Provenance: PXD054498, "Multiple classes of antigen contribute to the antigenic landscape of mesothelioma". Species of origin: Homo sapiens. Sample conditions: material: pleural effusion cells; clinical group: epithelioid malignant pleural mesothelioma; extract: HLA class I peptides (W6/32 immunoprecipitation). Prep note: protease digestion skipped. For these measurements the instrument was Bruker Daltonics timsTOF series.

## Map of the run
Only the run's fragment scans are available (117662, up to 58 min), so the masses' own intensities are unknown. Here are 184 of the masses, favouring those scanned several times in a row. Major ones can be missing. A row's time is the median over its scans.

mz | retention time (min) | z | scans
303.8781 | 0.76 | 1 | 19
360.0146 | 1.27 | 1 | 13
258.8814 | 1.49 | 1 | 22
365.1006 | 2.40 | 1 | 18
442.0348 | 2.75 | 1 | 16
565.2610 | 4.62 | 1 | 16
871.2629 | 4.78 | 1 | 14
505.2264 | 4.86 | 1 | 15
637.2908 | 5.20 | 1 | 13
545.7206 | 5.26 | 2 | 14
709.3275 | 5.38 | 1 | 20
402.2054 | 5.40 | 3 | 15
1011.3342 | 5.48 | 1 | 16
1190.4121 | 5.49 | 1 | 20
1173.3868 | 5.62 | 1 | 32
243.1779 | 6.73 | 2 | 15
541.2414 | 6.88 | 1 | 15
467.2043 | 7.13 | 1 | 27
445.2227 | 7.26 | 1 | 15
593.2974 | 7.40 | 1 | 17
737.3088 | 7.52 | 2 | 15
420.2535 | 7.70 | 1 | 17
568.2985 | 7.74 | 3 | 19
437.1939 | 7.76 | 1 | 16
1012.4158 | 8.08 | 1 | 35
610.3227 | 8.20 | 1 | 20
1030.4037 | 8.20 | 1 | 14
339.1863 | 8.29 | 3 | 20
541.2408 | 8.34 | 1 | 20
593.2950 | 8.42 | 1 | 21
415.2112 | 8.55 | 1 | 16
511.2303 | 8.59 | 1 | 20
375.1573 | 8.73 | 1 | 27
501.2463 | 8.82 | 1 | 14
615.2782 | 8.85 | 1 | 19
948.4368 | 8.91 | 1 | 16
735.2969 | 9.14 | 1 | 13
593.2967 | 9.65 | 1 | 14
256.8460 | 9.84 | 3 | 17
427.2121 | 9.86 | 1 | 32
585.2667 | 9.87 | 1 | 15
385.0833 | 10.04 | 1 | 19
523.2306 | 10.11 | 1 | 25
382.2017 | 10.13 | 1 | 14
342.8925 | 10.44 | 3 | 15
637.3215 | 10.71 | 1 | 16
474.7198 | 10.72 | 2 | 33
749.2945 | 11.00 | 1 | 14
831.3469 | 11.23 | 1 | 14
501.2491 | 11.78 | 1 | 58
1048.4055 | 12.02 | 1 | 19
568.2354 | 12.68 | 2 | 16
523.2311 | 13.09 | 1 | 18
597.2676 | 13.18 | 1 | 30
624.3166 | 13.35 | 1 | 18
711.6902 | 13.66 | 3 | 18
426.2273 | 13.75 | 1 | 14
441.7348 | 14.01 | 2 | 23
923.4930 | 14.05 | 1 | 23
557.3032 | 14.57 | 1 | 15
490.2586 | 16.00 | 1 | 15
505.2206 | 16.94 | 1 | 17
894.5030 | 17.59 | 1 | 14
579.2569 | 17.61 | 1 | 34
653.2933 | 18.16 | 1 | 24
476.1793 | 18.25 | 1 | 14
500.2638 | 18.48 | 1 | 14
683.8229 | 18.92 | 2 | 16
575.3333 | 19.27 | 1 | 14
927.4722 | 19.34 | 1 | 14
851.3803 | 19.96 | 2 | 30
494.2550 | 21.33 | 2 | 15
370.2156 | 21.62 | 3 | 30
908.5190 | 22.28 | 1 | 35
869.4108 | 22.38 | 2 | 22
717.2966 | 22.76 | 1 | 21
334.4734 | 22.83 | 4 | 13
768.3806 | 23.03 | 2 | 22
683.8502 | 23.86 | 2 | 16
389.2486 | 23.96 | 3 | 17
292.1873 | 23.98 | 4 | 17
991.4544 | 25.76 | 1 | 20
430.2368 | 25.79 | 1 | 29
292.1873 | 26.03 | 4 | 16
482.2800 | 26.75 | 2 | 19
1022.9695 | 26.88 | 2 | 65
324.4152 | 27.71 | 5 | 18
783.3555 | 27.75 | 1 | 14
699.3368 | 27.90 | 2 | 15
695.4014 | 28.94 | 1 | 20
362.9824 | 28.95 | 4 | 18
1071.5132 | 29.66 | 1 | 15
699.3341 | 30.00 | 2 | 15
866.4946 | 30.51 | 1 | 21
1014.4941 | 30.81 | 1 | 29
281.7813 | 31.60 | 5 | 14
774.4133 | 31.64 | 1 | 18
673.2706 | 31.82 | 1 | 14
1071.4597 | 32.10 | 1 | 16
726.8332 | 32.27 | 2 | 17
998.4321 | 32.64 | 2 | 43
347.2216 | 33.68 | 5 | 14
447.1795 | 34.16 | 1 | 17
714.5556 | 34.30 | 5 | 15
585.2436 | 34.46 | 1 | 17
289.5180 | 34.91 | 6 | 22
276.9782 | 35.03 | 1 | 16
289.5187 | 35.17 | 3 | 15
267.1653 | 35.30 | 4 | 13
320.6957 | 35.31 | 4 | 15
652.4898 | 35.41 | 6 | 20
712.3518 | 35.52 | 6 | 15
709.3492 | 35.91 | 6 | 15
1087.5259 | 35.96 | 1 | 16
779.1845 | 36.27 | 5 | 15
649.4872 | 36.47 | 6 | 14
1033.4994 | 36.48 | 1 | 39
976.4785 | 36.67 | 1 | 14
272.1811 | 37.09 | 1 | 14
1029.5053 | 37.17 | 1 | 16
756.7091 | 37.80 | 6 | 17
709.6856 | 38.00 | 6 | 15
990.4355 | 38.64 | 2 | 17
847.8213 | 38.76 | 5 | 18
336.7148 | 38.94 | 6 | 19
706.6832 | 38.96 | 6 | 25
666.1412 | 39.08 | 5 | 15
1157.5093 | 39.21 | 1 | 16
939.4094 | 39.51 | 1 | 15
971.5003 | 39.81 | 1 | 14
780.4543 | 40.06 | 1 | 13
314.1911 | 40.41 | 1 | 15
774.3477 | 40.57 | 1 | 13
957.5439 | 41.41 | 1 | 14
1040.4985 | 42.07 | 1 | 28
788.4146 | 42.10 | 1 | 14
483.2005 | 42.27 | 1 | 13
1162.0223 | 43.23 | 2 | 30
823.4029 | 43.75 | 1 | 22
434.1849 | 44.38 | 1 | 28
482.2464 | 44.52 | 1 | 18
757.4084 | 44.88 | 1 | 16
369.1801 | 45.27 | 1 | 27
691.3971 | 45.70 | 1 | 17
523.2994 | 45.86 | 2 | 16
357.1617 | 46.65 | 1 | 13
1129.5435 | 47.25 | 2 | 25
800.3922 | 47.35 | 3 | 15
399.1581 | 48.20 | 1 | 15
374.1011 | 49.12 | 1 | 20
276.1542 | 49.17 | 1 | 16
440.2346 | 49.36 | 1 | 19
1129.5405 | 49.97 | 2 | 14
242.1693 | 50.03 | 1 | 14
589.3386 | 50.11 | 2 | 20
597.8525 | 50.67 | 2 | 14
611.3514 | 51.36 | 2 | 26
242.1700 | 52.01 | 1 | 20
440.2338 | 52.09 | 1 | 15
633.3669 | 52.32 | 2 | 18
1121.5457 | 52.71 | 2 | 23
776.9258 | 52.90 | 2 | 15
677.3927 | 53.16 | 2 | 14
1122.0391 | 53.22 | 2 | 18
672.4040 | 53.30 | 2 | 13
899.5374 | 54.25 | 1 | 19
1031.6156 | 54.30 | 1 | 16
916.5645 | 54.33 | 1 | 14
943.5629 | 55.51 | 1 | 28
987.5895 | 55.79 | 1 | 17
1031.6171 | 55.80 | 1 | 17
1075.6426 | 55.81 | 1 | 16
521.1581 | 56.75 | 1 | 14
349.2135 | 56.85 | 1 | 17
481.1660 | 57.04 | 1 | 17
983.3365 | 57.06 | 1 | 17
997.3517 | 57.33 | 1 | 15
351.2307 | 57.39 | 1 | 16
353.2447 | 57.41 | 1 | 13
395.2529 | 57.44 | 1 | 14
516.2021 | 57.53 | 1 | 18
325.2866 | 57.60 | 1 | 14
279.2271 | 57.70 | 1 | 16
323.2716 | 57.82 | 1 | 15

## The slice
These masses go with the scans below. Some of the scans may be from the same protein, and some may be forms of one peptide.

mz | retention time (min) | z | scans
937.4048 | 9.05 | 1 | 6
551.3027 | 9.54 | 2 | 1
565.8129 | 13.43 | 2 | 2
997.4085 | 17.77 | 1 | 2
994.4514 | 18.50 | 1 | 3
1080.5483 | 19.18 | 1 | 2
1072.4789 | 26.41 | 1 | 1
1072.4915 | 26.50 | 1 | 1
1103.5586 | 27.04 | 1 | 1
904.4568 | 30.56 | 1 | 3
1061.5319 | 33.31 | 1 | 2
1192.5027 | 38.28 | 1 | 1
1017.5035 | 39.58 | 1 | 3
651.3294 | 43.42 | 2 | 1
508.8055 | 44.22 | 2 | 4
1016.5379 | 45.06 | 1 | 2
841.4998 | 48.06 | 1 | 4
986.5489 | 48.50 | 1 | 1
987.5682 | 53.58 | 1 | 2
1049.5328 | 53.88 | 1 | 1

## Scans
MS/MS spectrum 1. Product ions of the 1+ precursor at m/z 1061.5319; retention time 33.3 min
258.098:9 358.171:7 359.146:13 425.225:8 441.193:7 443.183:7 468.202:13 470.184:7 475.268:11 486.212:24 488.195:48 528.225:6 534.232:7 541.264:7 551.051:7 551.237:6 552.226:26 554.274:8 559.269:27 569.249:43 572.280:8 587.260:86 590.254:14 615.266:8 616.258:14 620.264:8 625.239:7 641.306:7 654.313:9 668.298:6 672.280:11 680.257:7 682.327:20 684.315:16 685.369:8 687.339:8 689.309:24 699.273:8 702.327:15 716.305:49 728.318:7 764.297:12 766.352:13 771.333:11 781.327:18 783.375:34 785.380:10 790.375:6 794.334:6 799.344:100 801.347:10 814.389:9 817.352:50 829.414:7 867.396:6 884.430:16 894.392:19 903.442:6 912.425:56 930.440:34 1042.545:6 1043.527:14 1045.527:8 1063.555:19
Best match: TEQEVETIL
Chance of being right: 99%
Protein: Cullin-3 (CUL3, Q13618)
Fragment assignments: 359.146 [b3], 470.184 [b4-H2O], 475.268 [y4], 486.212 [internal-EQEV], 488.195 [b4], 559.269 [a5], 569.249 [b5-H2O], 587.260 [b5], 685.369 [y6-H2O], 699.273 [b6-NH3], 716.305 [b6], 799.344 [b7-H2O], 817.352 [b7], 912.425 [b8-H2O], 930.440 [b8], 1043.527 [precursor-H2O]

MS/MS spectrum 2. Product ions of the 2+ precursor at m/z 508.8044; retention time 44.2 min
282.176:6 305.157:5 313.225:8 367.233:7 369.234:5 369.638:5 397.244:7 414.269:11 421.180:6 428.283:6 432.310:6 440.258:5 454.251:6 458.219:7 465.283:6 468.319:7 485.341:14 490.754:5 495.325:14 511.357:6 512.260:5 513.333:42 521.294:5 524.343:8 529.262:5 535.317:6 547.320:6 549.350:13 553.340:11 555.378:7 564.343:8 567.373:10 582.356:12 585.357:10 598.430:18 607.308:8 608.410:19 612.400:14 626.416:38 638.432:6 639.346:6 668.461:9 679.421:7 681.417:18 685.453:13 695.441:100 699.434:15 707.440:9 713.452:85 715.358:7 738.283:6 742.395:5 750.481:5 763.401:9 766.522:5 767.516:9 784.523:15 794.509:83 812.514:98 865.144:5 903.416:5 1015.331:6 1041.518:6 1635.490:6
Best match: KLATVISVW
Chance of being right: 99%
Protein: Gem-associated protein 4 (GEMIN4, P57678)
Fragment assignments: 313.225 [b3], 397.244 [b4-NH3], 414.269 [b4], 485.341 [a5], 495.325 [b5-H2O], 513.333 [b5], 598.430 [a6], 608.410 [b6-H2O], 626.416 [b6], 685.453 [a7], 695.441 [b7-H2O], 713.452 [b7], 784.523 [a8], 794.509 [b8-H2O], 812.514 [b8]

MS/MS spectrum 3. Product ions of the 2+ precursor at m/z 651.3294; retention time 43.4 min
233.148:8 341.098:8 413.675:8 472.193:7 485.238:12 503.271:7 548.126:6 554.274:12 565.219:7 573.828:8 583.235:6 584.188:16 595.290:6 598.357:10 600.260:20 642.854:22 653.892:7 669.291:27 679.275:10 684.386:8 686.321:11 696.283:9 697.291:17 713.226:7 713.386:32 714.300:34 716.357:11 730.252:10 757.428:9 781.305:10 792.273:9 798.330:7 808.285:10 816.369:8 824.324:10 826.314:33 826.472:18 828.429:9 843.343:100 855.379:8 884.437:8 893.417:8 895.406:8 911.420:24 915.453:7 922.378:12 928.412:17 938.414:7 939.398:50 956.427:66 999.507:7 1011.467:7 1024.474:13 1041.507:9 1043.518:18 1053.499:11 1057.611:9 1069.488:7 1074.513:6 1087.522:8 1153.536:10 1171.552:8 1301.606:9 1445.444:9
Best match: IENQDNELLTL
Chance of being right: 98%
Protein: AP-1 complex subunit sigma-3 (AP1S3, Q96PC3)
Fragment assignments: 233.148 [y2], 485.238 [b4], 583.235 [b5-NH3], 600.260 [b5], 684.386 [y6-H2O], 696.283 [b6-H2O], 714.300 [b6], 826.314 [b7-NH3], 843.343 [b7], 938.414 [b8-H2O], 939.398 [b8-NH3], 956.427 [b8], 1041.507 [y9-H2O], 1153.536 [b10-NH3], 1171.552 [y10-NH3]

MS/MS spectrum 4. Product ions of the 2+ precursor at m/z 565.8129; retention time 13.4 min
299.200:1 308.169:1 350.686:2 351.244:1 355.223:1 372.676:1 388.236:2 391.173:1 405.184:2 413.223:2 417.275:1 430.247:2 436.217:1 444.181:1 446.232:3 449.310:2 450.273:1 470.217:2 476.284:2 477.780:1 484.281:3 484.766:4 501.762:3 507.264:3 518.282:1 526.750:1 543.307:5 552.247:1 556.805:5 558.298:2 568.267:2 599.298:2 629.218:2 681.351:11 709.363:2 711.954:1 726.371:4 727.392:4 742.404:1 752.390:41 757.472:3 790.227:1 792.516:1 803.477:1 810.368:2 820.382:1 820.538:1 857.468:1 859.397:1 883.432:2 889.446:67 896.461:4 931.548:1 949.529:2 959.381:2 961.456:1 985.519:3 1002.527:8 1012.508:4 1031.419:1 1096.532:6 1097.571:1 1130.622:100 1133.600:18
Best match: KLHALRTEY
Chance of being right: 99%
Protein: HAUS augmin-like complex subunit 7 (HAUS7, Q99871)
Fragment assignments: 351.244 [a3], 436.217 [y7-H2O++], 450.273 [b4], 501.762 [y8++], 556.805 [precursor-H2O++], 568.267 [y4], 681.351 [y5], 752.390 [y6], 803.477 [b7-NH3], 889.446 [y7], 931.548 [b8-H2O], 949.529 [b8], 985.519 [y8-NH3], 1002.527 [y8], 1130.622 [precursor]

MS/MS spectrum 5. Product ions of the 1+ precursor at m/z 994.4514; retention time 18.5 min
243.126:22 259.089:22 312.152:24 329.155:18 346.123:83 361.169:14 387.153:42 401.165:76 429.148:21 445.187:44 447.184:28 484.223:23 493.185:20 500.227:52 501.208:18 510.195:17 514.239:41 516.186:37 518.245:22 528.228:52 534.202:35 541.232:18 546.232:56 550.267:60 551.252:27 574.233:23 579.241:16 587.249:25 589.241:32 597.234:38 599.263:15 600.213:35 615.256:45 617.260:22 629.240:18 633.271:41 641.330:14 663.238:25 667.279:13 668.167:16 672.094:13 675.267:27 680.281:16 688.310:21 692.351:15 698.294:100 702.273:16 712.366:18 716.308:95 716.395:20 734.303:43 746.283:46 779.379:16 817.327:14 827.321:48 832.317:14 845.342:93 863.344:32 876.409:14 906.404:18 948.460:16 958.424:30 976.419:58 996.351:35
Best match: SEEVTSTEL
Chance of being right: 99%
Protein: Zinc finger protein 516 (ZNF516, Q92618)
Fragment assignments: 243.126 [y2-H2O], 346.123 [b3], 445.187 [b4], 518.245 [a5], 528.228 [b5-H2O], 546.232 [b5], 550.267 [y5], 615.256 [b6-H2O], 633.271 [b6], 716.308 [b7-H2O], 734.303 [b7], 845.342 [b8-H2O], 863.344 [b8], 976.419 [precursor-H2O]

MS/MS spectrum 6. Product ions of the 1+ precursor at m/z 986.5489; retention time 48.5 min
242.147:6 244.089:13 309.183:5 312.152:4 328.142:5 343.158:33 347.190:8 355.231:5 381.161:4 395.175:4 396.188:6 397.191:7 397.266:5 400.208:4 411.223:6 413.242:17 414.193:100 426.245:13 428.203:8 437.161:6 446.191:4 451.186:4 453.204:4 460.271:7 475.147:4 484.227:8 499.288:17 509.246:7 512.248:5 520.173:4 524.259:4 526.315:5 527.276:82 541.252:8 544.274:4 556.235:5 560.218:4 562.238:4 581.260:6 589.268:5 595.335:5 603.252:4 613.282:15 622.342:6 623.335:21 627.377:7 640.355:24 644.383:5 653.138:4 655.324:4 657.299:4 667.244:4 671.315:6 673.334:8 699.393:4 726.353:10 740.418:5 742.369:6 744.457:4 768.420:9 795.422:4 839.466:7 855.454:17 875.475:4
Best match: NEVAILQSL
Chance of being right: 98%
Protein: Serine/threonine-protein kinase D2 (PRKD2, Q9BZL6)
Fragment assignments: 242.147 [internal-LQ], 244.089 [b2], 343.158 [b3], 347.190 [y3], 355.231 [internal-ILQ], 396.188 [b4-H2O], 414.193 [b4], 460.271 [y4], 499.288 [a5], 527.276 [b5], 622.342 [b6-H2O], 623.335 [b6-NH3], 627.377 [y6-NH3], 640.355 [b6], 644.383 [y6], 740.418 [a7], 768.420 [b7], 855.454 [b8]

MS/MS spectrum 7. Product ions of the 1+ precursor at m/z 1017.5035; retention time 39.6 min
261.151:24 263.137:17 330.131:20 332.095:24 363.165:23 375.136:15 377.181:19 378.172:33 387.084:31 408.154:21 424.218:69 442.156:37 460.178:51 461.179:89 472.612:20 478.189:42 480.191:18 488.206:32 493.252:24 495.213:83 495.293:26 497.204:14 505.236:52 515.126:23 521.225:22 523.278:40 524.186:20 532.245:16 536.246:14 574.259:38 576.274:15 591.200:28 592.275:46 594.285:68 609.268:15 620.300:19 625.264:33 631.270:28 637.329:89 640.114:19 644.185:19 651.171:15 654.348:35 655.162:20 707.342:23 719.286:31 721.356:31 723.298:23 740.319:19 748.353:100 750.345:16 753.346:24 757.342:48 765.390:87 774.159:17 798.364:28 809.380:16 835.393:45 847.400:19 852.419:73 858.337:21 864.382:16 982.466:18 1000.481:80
Best match: FIYVNQSF
Chance of being right: 99%
Protein: Ubiquitin-like protein ATG12 (ATG12, O94817)
Fragment assignments: 261.151 [b2], 263.137 [internal-YV], 330.131 [internal-NQS], 363.165 [y3-H2O], 377.181 [internal-YVN], 424.218 [b3], 478.189 [y4-NH3], 495.213 [y4], 495.293 [a4], 505.236 [internal-YVNQ], 523.278 [b4], 576.274 [y5-H2O], 594.285 [y5], 620.300 [b5-NH3], 637.329 [b5], 740.319 [y6-NH3], 748.353 [b6-NH3], 757.342 [y6], 765.390 [b6], 835.393 [b7-NH3], 852.419 [b7], 1000.481 [precursor-NH3]

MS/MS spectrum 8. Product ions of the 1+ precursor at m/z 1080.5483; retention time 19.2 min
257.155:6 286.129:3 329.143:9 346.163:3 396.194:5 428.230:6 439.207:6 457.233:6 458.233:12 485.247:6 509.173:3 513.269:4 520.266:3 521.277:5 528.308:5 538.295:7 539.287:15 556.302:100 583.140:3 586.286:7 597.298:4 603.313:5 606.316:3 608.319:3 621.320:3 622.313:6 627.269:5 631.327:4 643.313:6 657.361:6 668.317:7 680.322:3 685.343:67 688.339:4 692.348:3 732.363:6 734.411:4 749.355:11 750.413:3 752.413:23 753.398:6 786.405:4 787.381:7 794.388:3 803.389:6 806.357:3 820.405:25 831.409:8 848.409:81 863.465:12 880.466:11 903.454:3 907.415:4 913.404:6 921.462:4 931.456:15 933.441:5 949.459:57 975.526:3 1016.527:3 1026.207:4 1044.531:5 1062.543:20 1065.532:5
Best match: AEQKVEYTL
Chance of being right: 99%
Protein: Eukaryotic translation initiation factor 4 gamma 1 (EIF4G1, Q04637)
Fragment assignments: 257.155 [internal-QK], 329.143 [b3], 457.233 [b4], 520.266 [internal-KVEY], 528.308 [a5], 538.295 [b5-H2O], 556.302 [b5], 606.316 [y5-H2O], 668.317 [b6-NH3], 685.343 [b6], 734.411 [y6-H2O], 752.413 [y6], 820.405 [a7], 848.409 [b7], 880.466 [y7], 921.462 [a8], 931.456 [b8-H2O], 949.459 [b8], 1062.543 [precursor-H2O]

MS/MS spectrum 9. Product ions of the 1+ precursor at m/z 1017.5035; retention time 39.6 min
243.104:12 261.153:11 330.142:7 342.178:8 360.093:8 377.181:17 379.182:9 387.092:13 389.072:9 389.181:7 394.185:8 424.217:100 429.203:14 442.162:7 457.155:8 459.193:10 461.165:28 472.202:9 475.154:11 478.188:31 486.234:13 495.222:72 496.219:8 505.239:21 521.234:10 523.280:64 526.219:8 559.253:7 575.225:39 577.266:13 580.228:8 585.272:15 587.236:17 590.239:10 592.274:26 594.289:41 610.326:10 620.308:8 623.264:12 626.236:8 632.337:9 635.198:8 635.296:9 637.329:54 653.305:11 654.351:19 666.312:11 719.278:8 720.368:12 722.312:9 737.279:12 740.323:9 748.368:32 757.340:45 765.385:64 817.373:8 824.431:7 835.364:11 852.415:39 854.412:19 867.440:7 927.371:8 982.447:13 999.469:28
The same precursor as scan 7 and at about the same time. The peaks in common include scan 7's b3, b4, b5, b6, b7, y4, y5 and y6.
Best match: FIYVNQSF
Chance of being right: 99%
Protein: Ubiquitin-like protein ATG12 (ATG12, O94817)
Fragment assignments: 243.104 [internal-NQ], 261.153 [b2], 330.142 [internal-NQS], 342.178 [internal-VNQ], 377.181 [internal-YVN], 424.217 [b3], 429.203 [internal-VNQS], 478.188 [y4-NH3], 495.222 [y4], 496.219 [y4 M+1], 505.239 [internal-YVNQ], 523.280 [b4], 577.266 [y5-NH3], 594.289 [y5], 620.308 [b5-NH3], 637.329 [b5], 740.323 [y6-NH3], 748.368 [b6-NH3], 757.340 [y6], 765.385 [b6], 824.431 [a7], 852.415 [b7], 999.469 [precursor-H2O]

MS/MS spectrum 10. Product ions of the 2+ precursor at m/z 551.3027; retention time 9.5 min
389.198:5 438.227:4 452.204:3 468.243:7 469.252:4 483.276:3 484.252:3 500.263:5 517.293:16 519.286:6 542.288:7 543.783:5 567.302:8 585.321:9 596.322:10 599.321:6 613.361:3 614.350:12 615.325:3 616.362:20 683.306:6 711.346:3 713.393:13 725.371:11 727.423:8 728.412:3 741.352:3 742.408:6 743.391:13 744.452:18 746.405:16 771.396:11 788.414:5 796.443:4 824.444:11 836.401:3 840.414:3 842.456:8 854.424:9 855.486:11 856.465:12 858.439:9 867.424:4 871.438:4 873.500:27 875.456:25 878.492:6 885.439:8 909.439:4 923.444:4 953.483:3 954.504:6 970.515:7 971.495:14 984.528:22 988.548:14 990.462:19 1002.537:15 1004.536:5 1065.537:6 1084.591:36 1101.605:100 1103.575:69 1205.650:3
Best match: VEEKVKEQL
Chance of being right: 99%
Protein: Coiled-coil domain-containing protein 12 (CCDC12, Q8WUD4)
Fragment assignments: 389.198 [y3], 468.243 [b4-H2O], 469.252 [b4-H2O M+1], 500.263 [y4-NH3], 517.293 [y4], 567.302 [b5-H2O], 585.321 [b5], 616.362 [y5], 727.423 [y6-NH3], 744.452 [y6], 824.444 [b7-H2O], 842.456 [b7], 855.486 [y7-H2O], 856.465 [y7-NH3], 873.500 [y7], 953.483 [b8-NH3], 970.515 [b8], 984.528 [y8-H2O], 1002.537 [y8], 1101.605 [precursor]

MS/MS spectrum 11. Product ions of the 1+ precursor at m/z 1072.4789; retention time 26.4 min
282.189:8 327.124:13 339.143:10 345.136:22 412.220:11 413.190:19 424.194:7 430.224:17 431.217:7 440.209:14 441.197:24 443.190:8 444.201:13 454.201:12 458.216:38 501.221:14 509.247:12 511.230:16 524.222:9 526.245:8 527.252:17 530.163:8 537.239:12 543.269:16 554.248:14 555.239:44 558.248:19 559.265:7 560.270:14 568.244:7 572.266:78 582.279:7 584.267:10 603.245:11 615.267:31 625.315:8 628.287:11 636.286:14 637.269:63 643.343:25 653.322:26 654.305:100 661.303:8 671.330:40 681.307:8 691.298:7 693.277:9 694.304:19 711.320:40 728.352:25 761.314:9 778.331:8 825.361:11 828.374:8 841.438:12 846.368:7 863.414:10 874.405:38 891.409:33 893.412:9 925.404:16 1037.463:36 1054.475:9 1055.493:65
Best match: QTDINVGYY
Chance of being right: 99%
Protein: G protein-activated inward rectifier potassium channel 2 (KCNJ6, P48051)
Fragment assignments: 327.124 [y2-H2O], 345.136 [b3], 430.224 [a4], 440.209 [b4-H2O], 441.197 [b4-NH3], 444.201 [internal-TDIN], 458.216 [b4], 501.221 [y4], 554.248 [b5-H2O], 555.239 [b5-NH3], 572.266 [b5], 615.267 [y5], 653.322 [b6-H2O], 654.305 [b6-NH3], 671.330 [b6], 711.320 [b7-NH3], 728.352 [b7], 825.361 [y7-H2O], 863.414 [a8], 874.405 [b8-NH3], 891.409 [b8], 1054.475 [precursor-H2O]

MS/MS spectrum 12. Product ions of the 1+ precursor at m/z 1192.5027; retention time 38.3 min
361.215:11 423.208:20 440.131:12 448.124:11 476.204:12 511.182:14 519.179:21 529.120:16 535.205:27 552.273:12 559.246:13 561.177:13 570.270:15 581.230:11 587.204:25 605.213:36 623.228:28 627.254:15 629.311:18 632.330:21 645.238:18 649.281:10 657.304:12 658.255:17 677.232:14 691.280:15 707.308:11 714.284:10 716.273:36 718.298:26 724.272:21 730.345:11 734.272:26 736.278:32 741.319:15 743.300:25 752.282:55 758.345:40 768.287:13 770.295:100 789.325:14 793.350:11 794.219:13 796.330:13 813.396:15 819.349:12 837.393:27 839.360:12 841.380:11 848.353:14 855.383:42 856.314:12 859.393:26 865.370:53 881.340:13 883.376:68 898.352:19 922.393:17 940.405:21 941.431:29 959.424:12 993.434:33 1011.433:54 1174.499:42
Best match: FSEDGSFIGAY
Chance of being right: 99%
Protein: Neural cell adhesion molecule L1-like protein (CHL1, O00533)
Fragment assignments: 423.208 [y4], 570.270 [y5], 605.213 [b6-H2O], 623.228 [b6], 657.304 [y6], 752.282 [b7-H2O], 770.295 [b7], 855.383 [a8], 865.370 [b8-H2O], 883.376 [b8], 922.393 [b9-H2O], 940.405 [b9], 993.434 [b10-H2O], 1011.433 [b10], 1174.499 [precursor-H2O]

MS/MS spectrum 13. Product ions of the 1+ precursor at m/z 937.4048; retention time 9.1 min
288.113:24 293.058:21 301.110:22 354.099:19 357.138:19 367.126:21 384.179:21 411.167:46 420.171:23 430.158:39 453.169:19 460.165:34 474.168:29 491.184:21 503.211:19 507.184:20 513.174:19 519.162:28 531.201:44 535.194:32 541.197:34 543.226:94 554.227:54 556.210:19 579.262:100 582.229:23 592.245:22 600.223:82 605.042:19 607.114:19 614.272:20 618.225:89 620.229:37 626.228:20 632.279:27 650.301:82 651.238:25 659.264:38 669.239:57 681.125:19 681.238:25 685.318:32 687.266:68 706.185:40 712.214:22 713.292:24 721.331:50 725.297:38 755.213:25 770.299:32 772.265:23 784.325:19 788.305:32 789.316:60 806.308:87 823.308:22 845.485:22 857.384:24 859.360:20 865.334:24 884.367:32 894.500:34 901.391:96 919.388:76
Best match: SEAADGSSTL
Chance of being right: 99%
Protein: Protocadherin gamma-A1 (PCDHGA1, Q9Y5H4) (or a close relative)
Fragment assignments: 288.113 [b3], 474.168 [b5], 503.211 [a6], 513.174 [b6-H2O], 531.201 [b6], 579.262 [y6], 600.223 [b7-H2O], 618.225 [b7], 632.279 [y7-H2O], 650.301 [y7], 687.266 [b8-H2O], 721.331 [y8], 788.305 [b9-H2O], 806.308 [b9], 919.388 [precursor-H2O]

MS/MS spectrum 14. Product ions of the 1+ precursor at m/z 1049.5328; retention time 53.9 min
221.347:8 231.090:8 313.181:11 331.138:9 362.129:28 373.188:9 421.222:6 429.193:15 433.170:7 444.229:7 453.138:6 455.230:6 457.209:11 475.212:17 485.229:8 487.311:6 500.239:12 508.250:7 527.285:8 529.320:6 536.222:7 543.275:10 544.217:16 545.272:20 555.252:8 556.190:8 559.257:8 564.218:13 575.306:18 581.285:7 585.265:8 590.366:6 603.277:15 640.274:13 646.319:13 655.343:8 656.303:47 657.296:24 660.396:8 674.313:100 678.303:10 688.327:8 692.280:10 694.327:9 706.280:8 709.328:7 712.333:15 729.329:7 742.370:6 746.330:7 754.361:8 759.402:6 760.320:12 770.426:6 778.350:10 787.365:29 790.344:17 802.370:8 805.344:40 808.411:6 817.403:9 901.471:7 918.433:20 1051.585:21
Best match: TEMLQAMIL
Chance of being right: 99%
Protein: Protocadherin gamma-A1 (PCDHGA1, Q9Y5H4) (or a close relative)
Fragment assignments: 231.090 [b2], 313.181 [internal-LQA], 331.138 [internal-QAM], 362.129 [b3], 373.188 [internal-MLQ], 457.209 [b4-H2O], 475.212 [b4], 575.306 [y5], 585.265 [b5-H2O], 603.277 [b5], 646.319 [a6], 656.303 [b6-H2O], 657.296 [b6-NH3], 674.313 [b6], 787.365 [b7-H2O], 805.344 [b7], 918.433 [b8]

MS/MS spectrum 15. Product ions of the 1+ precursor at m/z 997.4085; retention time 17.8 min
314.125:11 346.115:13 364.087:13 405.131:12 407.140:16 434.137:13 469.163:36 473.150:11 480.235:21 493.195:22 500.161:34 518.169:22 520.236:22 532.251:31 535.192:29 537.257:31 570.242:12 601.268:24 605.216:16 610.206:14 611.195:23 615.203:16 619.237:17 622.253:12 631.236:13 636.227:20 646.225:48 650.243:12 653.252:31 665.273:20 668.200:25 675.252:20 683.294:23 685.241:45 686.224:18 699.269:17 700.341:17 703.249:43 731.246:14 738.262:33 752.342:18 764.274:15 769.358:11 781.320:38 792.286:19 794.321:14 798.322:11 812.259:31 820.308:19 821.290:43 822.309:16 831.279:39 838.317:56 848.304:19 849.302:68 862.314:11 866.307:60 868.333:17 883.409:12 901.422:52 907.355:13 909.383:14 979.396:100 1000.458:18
Best match: SEEDGQGYL
Chance of being right: 99%
Protein: Rapamycin-insensitive companion of mTOR (RICTOR, Q6R327)
Fragment assignments: 346.115 [b3], 480.235 [y4], 500.161 [b5-H2O], 518.169 [b5], 520.236 [y5-NH3], 537.257 [y5], 646.225 [b6], 675.252 [a7], 685.241 [b7-H2O], 686.224 [b7-NH3], 703.249 [b7], 764.274 [y7-NH3], 781.320 [y7], 838.317 [a8], 848.304 [b8-H2O], 849.302 [b8-NH3], 866.307 [b8], 979.396 [precursor-H2O]

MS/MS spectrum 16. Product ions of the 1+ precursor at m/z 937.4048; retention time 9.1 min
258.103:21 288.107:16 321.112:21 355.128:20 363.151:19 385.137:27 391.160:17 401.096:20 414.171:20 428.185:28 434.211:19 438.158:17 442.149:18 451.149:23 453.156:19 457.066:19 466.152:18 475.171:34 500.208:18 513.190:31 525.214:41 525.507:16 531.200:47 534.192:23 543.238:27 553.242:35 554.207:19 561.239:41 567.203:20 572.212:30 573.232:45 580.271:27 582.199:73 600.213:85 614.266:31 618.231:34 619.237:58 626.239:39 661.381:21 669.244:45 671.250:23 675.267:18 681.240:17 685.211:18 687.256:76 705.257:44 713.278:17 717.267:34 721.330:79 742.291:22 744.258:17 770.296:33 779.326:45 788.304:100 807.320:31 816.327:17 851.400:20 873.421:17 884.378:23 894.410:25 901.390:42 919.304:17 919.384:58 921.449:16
The same precursor as scan 13 and at about the same time. The peaks in common include scan 13's b6, b7 and y8.
Best match: SEAADGSSTL
Chance of being right: 90%
Protein: Protocadherin gamma-A1 (PCDHGA1, Q9Y5H4) (or a close relative)
Fragment assignments: 513.190 [b6-H2O], 531.200 [b6], 561.239 [y6-H2O], 600.213 [b7-H2O], 618.231 [b7], 687.256 [b8-H2O], 705.257 [b8], 721.330 [y8], 788.304 [b9-H2O], 919.384 [precursor-H2O]

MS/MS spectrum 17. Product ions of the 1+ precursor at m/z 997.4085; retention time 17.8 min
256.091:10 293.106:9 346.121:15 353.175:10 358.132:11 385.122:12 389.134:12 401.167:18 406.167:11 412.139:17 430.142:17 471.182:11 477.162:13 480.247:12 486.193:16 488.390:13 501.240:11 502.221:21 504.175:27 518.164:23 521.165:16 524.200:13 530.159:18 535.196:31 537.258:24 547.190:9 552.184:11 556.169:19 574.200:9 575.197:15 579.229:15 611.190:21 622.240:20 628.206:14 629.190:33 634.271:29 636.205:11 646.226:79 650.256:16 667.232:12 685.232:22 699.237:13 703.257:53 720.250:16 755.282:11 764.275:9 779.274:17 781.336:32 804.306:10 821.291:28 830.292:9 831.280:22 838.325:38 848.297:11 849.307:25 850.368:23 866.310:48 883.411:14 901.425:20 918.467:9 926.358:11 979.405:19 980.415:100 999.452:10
The same precursor as scan 15 and at about the same time. The peaks in common include scan 15's b3, b5, b6, b7, b8, y4, y5 and y7.
Best match: SEEDGQGYL
Chance of being right: 99%
Protein: Rapamycin-insensitive companion of mTOR (RICTOR, Q6R327)
Fragment assignments: 346.121 [b3], 358.132 [internal-DGQG], 406.167 [internal-GQGY], 480.247 [y4], 518.164 [b5], 537.258 [y5], 628.206 [b6-H2O], 629.190 [b6-NH3], 634.271 [y6-H2O], 646.226 [b6], 685.232 [b7-H2O], 703.257 [b7], 764.275 [y7-NH3], 781.336 [y7], 838.325 [a8], 848.297 [b8-H2O], 849.307 [b8-NH3], 866.310 [b8], 979.405 [precursor-H2O], 980.415 [precursor-NH3]

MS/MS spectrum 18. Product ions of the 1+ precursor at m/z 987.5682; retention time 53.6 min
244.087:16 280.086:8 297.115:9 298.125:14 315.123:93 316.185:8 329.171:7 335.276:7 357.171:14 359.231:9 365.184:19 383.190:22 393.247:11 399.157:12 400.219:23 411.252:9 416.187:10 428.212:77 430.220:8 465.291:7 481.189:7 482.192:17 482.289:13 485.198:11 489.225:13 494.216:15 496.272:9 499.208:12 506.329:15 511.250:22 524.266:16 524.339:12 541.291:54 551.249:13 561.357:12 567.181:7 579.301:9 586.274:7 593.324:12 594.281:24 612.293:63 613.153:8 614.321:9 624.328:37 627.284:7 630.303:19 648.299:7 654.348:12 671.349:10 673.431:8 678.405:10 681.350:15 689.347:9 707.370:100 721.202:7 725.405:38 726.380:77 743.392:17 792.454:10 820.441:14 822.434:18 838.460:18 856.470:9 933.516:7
Best match: NEALITTIL
Chance of being right: 99%
Protein: Rapamycin-insensitive companion of mTOR (RICTOR, Q6R327)
Fragment assignments: 244.087 [b2], 315.123 [b3], 316.185 [internal-ITT], 400.219 [a4], 428.212 [b4], 524.266 [b5-NH3], 541.291 [b5], 624.328 [b6-H2O], 673.431 [y6], 725.405 [b7-H2O], 726.380 [b7-NH3], 743.392 [b7], 838.460 [b8-H2O], 856.470 [b8]

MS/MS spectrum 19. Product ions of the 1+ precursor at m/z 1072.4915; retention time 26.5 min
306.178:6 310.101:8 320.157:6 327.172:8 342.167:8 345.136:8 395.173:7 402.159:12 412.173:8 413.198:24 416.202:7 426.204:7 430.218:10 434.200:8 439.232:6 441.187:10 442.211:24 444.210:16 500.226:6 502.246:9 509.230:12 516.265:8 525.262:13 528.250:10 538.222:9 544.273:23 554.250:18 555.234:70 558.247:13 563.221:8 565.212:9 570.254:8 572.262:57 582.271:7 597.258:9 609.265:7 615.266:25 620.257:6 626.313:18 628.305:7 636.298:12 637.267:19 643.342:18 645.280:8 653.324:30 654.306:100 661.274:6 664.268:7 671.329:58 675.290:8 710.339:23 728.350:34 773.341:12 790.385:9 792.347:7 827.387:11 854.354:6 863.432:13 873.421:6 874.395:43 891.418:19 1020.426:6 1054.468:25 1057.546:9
The same precursor as scan 11 and at about the same time. Shared peaks include scan 11's b3, b5, b6, b7, b8 and y5.
Best match: QTDINVGYY
Chance of being right: 99%
Protein: G protein-activated inward rectifier potassium channel 2 (KCNJ6, P48051)
Fragment assignments: 320.157 [internal-VGY], 345.136 [b3], 402.159 [y3], 434.200 [internal-NVGY], 441.187 [b4-NH3], 444.210 [internal-TDIN], 544.273 [a5], 554.250 [b5-H2O], 555.234 [b5-NH3], 572.262 [b5], 615.266 [y5], 643.342 [a6], 653.324 [b6-H2O], 654.306 [b6-NH3], 671.329 [b6], 710.339 [b7-H2O], 728.350 [b7], 874.395 [b8-NH3], 891.418 [b8], 1054.468 [precursor-H2O]

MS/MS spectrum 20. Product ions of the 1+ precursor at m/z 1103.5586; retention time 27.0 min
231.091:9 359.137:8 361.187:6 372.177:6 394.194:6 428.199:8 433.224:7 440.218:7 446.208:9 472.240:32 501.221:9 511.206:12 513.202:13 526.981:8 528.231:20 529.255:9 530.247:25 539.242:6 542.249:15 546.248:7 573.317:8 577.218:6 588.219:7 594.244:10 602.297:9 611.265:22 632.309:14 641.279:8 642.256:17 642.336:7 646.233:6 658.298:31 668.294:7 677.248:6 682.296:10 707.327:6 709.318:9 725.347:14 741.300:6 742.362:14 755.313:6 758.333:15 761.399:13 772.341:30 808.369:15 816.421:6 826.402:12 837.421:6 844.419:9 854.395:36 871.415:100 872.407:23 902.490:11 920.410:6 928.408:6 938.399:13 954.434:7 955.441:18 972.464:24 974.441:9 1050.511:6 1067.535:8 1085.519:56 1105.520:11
Best match: TEIQGENVTL
Chance of being right: 99%
Protein: CREB-binding protein (CREBBP, Q92793)
Fragment assignments: 231.091 [b2], 472.240 [b4], 529.255 [b5], 632.309 [y6], 641.279 [b6-NH3], 658.298 [b6], 742.362 [y7-H2O], 755.313 [b7-NH3], 772.341 [b7], 854.395 [b8-NH3], 871.415 [b8], 872.407 [b8 M+1], 954.434 [b9-H2O], 955.441 [b9-NH3], 972.464 [b9], 1085.519 [precursor-H2O]

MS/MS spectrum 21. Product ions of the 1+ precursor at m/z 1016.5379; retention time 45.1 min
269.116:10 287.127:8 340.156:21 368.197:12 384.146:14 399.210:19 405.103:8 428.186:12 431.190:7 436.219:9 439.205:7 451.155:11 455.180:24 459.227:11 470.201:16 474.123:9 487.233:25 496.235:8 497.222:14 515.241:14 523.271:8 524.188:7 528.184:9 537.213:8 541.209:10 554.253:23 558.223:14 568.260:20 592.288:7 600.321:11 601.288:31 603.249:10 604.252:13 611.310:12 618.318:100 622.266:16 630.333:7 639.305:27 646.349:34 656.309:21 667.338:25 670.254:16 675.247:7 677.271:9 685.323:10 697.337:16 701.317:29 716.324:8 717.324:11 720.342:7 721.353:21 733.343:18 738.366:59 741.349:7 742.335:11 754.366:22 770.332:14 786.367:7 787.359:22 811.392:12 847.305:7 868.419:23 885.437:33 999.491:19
Best match: LAVDPNGAFL
Chance of being right: 95%
Protein: Striatin-4 (STRN4, Q9NRL3)
Fragment assignments: 340.156 [internal-PNGA], 384.146 [internal-DPNG], 601.288 [y6-NH3], 618.318 [y6], 667.338 [b7], 716.324 [y7-NH3], 721.353 [b8-NH3], 733.343 [y7], 738.366 [b8], 868.419 [b9-NH3], 885.437 [b9], 999.491 [precursor-NH3]

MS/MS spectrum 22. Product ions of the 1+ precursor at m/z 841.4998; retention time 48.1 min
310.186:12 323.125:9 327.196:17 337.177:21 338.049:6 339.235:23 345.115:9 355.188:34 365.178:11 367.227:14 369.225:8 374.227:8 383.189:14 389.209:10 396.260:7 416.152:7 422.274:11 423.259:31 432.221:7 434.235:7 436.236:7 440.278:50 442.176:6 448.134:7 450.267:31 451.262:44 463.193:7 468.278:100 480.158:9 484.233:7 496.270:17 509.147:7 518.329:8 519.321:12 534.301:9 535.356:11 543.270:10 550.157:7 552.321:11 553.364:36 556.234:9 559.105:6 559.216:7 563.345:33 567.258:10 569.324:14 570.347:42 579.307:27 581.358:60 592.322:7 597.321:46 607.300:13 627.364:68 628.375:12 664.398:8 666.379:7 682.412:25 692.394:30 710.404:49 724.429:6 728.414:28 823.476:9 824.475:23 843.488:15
Best match: LTGPVLEL
Chance of being right: 35%
Other contenders: LPKELEL, 30%; IASPVELL, 30%
The evidence is split between these peptides.
Protein: Lysine-specific demethylase 5C (KDM5C, P41229) (or a close relative), if the peptide is right
Fragment assignments, taking the likeliest candidate: 367.227 [internal-GPVL], 374.227 [y3], 440.278 [a5], 450.267 [b5-H2O], 468.278 [b5], 553.364 [a6], 563.345 [b6-H2O], 570.347 [y5], 581.358 [b6], 627.364 [y6], 628.375 [y6 M+1], 682.412 [a7], 692.394 [b7-H2O], 710.404 [b7], 728.414 [y7], 824.475 [precursor-NH3]

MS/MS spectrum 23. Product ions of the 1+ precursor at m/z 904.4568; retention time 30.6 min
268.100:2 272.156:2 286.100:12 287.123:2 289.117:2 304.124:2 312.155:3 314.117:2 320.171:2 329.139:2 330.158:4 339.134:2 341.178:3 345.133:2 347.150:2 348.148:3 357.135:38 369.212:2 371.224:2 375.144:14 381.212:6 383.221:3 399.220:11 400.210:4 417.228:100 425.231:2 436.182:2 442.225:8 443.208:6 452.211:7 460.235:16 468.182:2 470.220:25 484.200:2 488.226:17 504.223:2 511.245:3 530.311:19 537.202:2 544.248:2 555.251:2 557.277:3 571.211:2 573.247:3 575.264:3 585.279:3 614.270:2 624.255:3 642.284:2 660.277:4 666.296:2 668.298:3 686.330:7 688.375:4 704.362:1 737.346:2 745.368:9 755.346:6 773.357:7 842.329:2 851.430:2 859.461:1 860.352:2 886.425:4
Best match: SESALPTSL
Chance of being right: 99%
Protein: CREB-binding protein (CREBBP, Q92793)
Fragment assignments: 272.156 [internal-SAL], 320.171 [y3], 347.150 [a4], 357.135 [b4-H2O], 369.212 [internal-SALP], 375.144 [b4], 383.221 [internal-ALPT], 399.220 [y4-H2O], 417.228 [y4], 460.235 [a5], 470.220 [b5-H2O], 488.226 [b5], 530.311 [y5], 557.277 [a6], 585.279 [b6], 686.330 [b7], 688.375 [y7], 745.368 [a8], 755.346 [b8-H2O], 773.357 [b8], 886.425 [precursor-H2O]

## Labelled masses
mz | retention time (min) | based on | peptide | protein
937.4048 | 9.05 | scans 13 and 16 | SEAADGSSTL | PCDHGA1 (or a close relative)
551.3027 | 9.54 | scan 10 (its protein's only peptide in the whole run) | VEEKVKEQL | CCDC12 (rests on one peptide)
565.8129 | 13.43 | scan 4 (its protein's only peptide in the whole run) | KLHALRTEY | HAUS7 (rests on one peptide)
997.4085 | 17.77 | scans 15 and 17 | SEEDGQGYL | RICTOR
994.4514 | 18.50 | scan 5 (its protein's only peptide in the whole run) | SEEVTSTEL | ZNF516 (rests on one peptide)
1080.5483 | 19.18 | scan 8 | AEQKVEYTL | EIF4G1
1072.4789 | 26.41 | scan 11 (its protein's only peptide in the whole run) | QTDINVGYY | KCNJ6 (rests on one peptide)
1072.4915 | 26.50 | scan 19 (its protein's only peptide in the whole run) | QTDINVGYY | KCNJ6 (rests on one peptide)
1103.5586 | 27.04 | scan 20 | TEIQGENVTL | CREBBP
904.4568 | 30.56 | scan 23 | SESALPTSL | CREBBP
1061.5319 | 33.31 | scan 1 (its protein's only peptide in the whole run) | TEQEVETIL | CUL3 (rests on one peptide)
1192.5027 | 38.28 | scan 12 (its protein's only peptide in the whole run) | FSEDGSFIGAY | CHL1 (rests on one peptide)
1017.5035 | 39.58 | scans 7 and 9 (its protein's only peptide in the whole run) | FIYVNQSF | ATG12 (rests on one peptide)
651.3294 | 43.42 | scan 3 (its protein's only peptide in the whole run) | IENQDNELLTL | AP1S3 (rests on one peptide)
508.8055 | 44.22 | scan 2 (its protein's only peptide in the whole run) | KLATVISVW | GEMIN4 (rests on one peptide)
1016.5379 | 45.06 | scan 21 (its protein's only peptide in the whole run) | LAVDPNGAFL | STRN4 (rests on one peptide)
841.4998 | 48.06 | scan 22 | LTGPVLEL (only a guess) | KDM5C (or a close relative), if the peptide is right
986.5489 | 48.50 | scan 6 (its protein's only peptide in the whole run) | NEVAILQSL | PRKD2 (rests on one peptide)
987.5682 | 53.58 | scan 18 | NEALITTIL | RICTOR
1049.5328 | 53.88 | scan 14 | TEMLQAMIL | PCDHGA1 (or a close relative)

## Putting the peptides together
- Scans 13, 14 and 16: 2 peptides of Protocadherin gamma-A1 (PCDHGA1, Q9Y5H4). These scans cover residues 844-852 and 856-865 of its 931 residues. Each could also come from a close relative.
- Scans 15, 17 and 18: 2 peptides of Rapamycin-insensitive companion of mTOR (RICTOR, Q6R327). These scans cover residues 224-232 and 615-623 of its 1708 residues.
- Scans 20 and 23: 2 peptides of CREB-binding protein (CREBBP, Q92793). These scans cover residues 547-555 and 1242-1251 of its 2442 residues.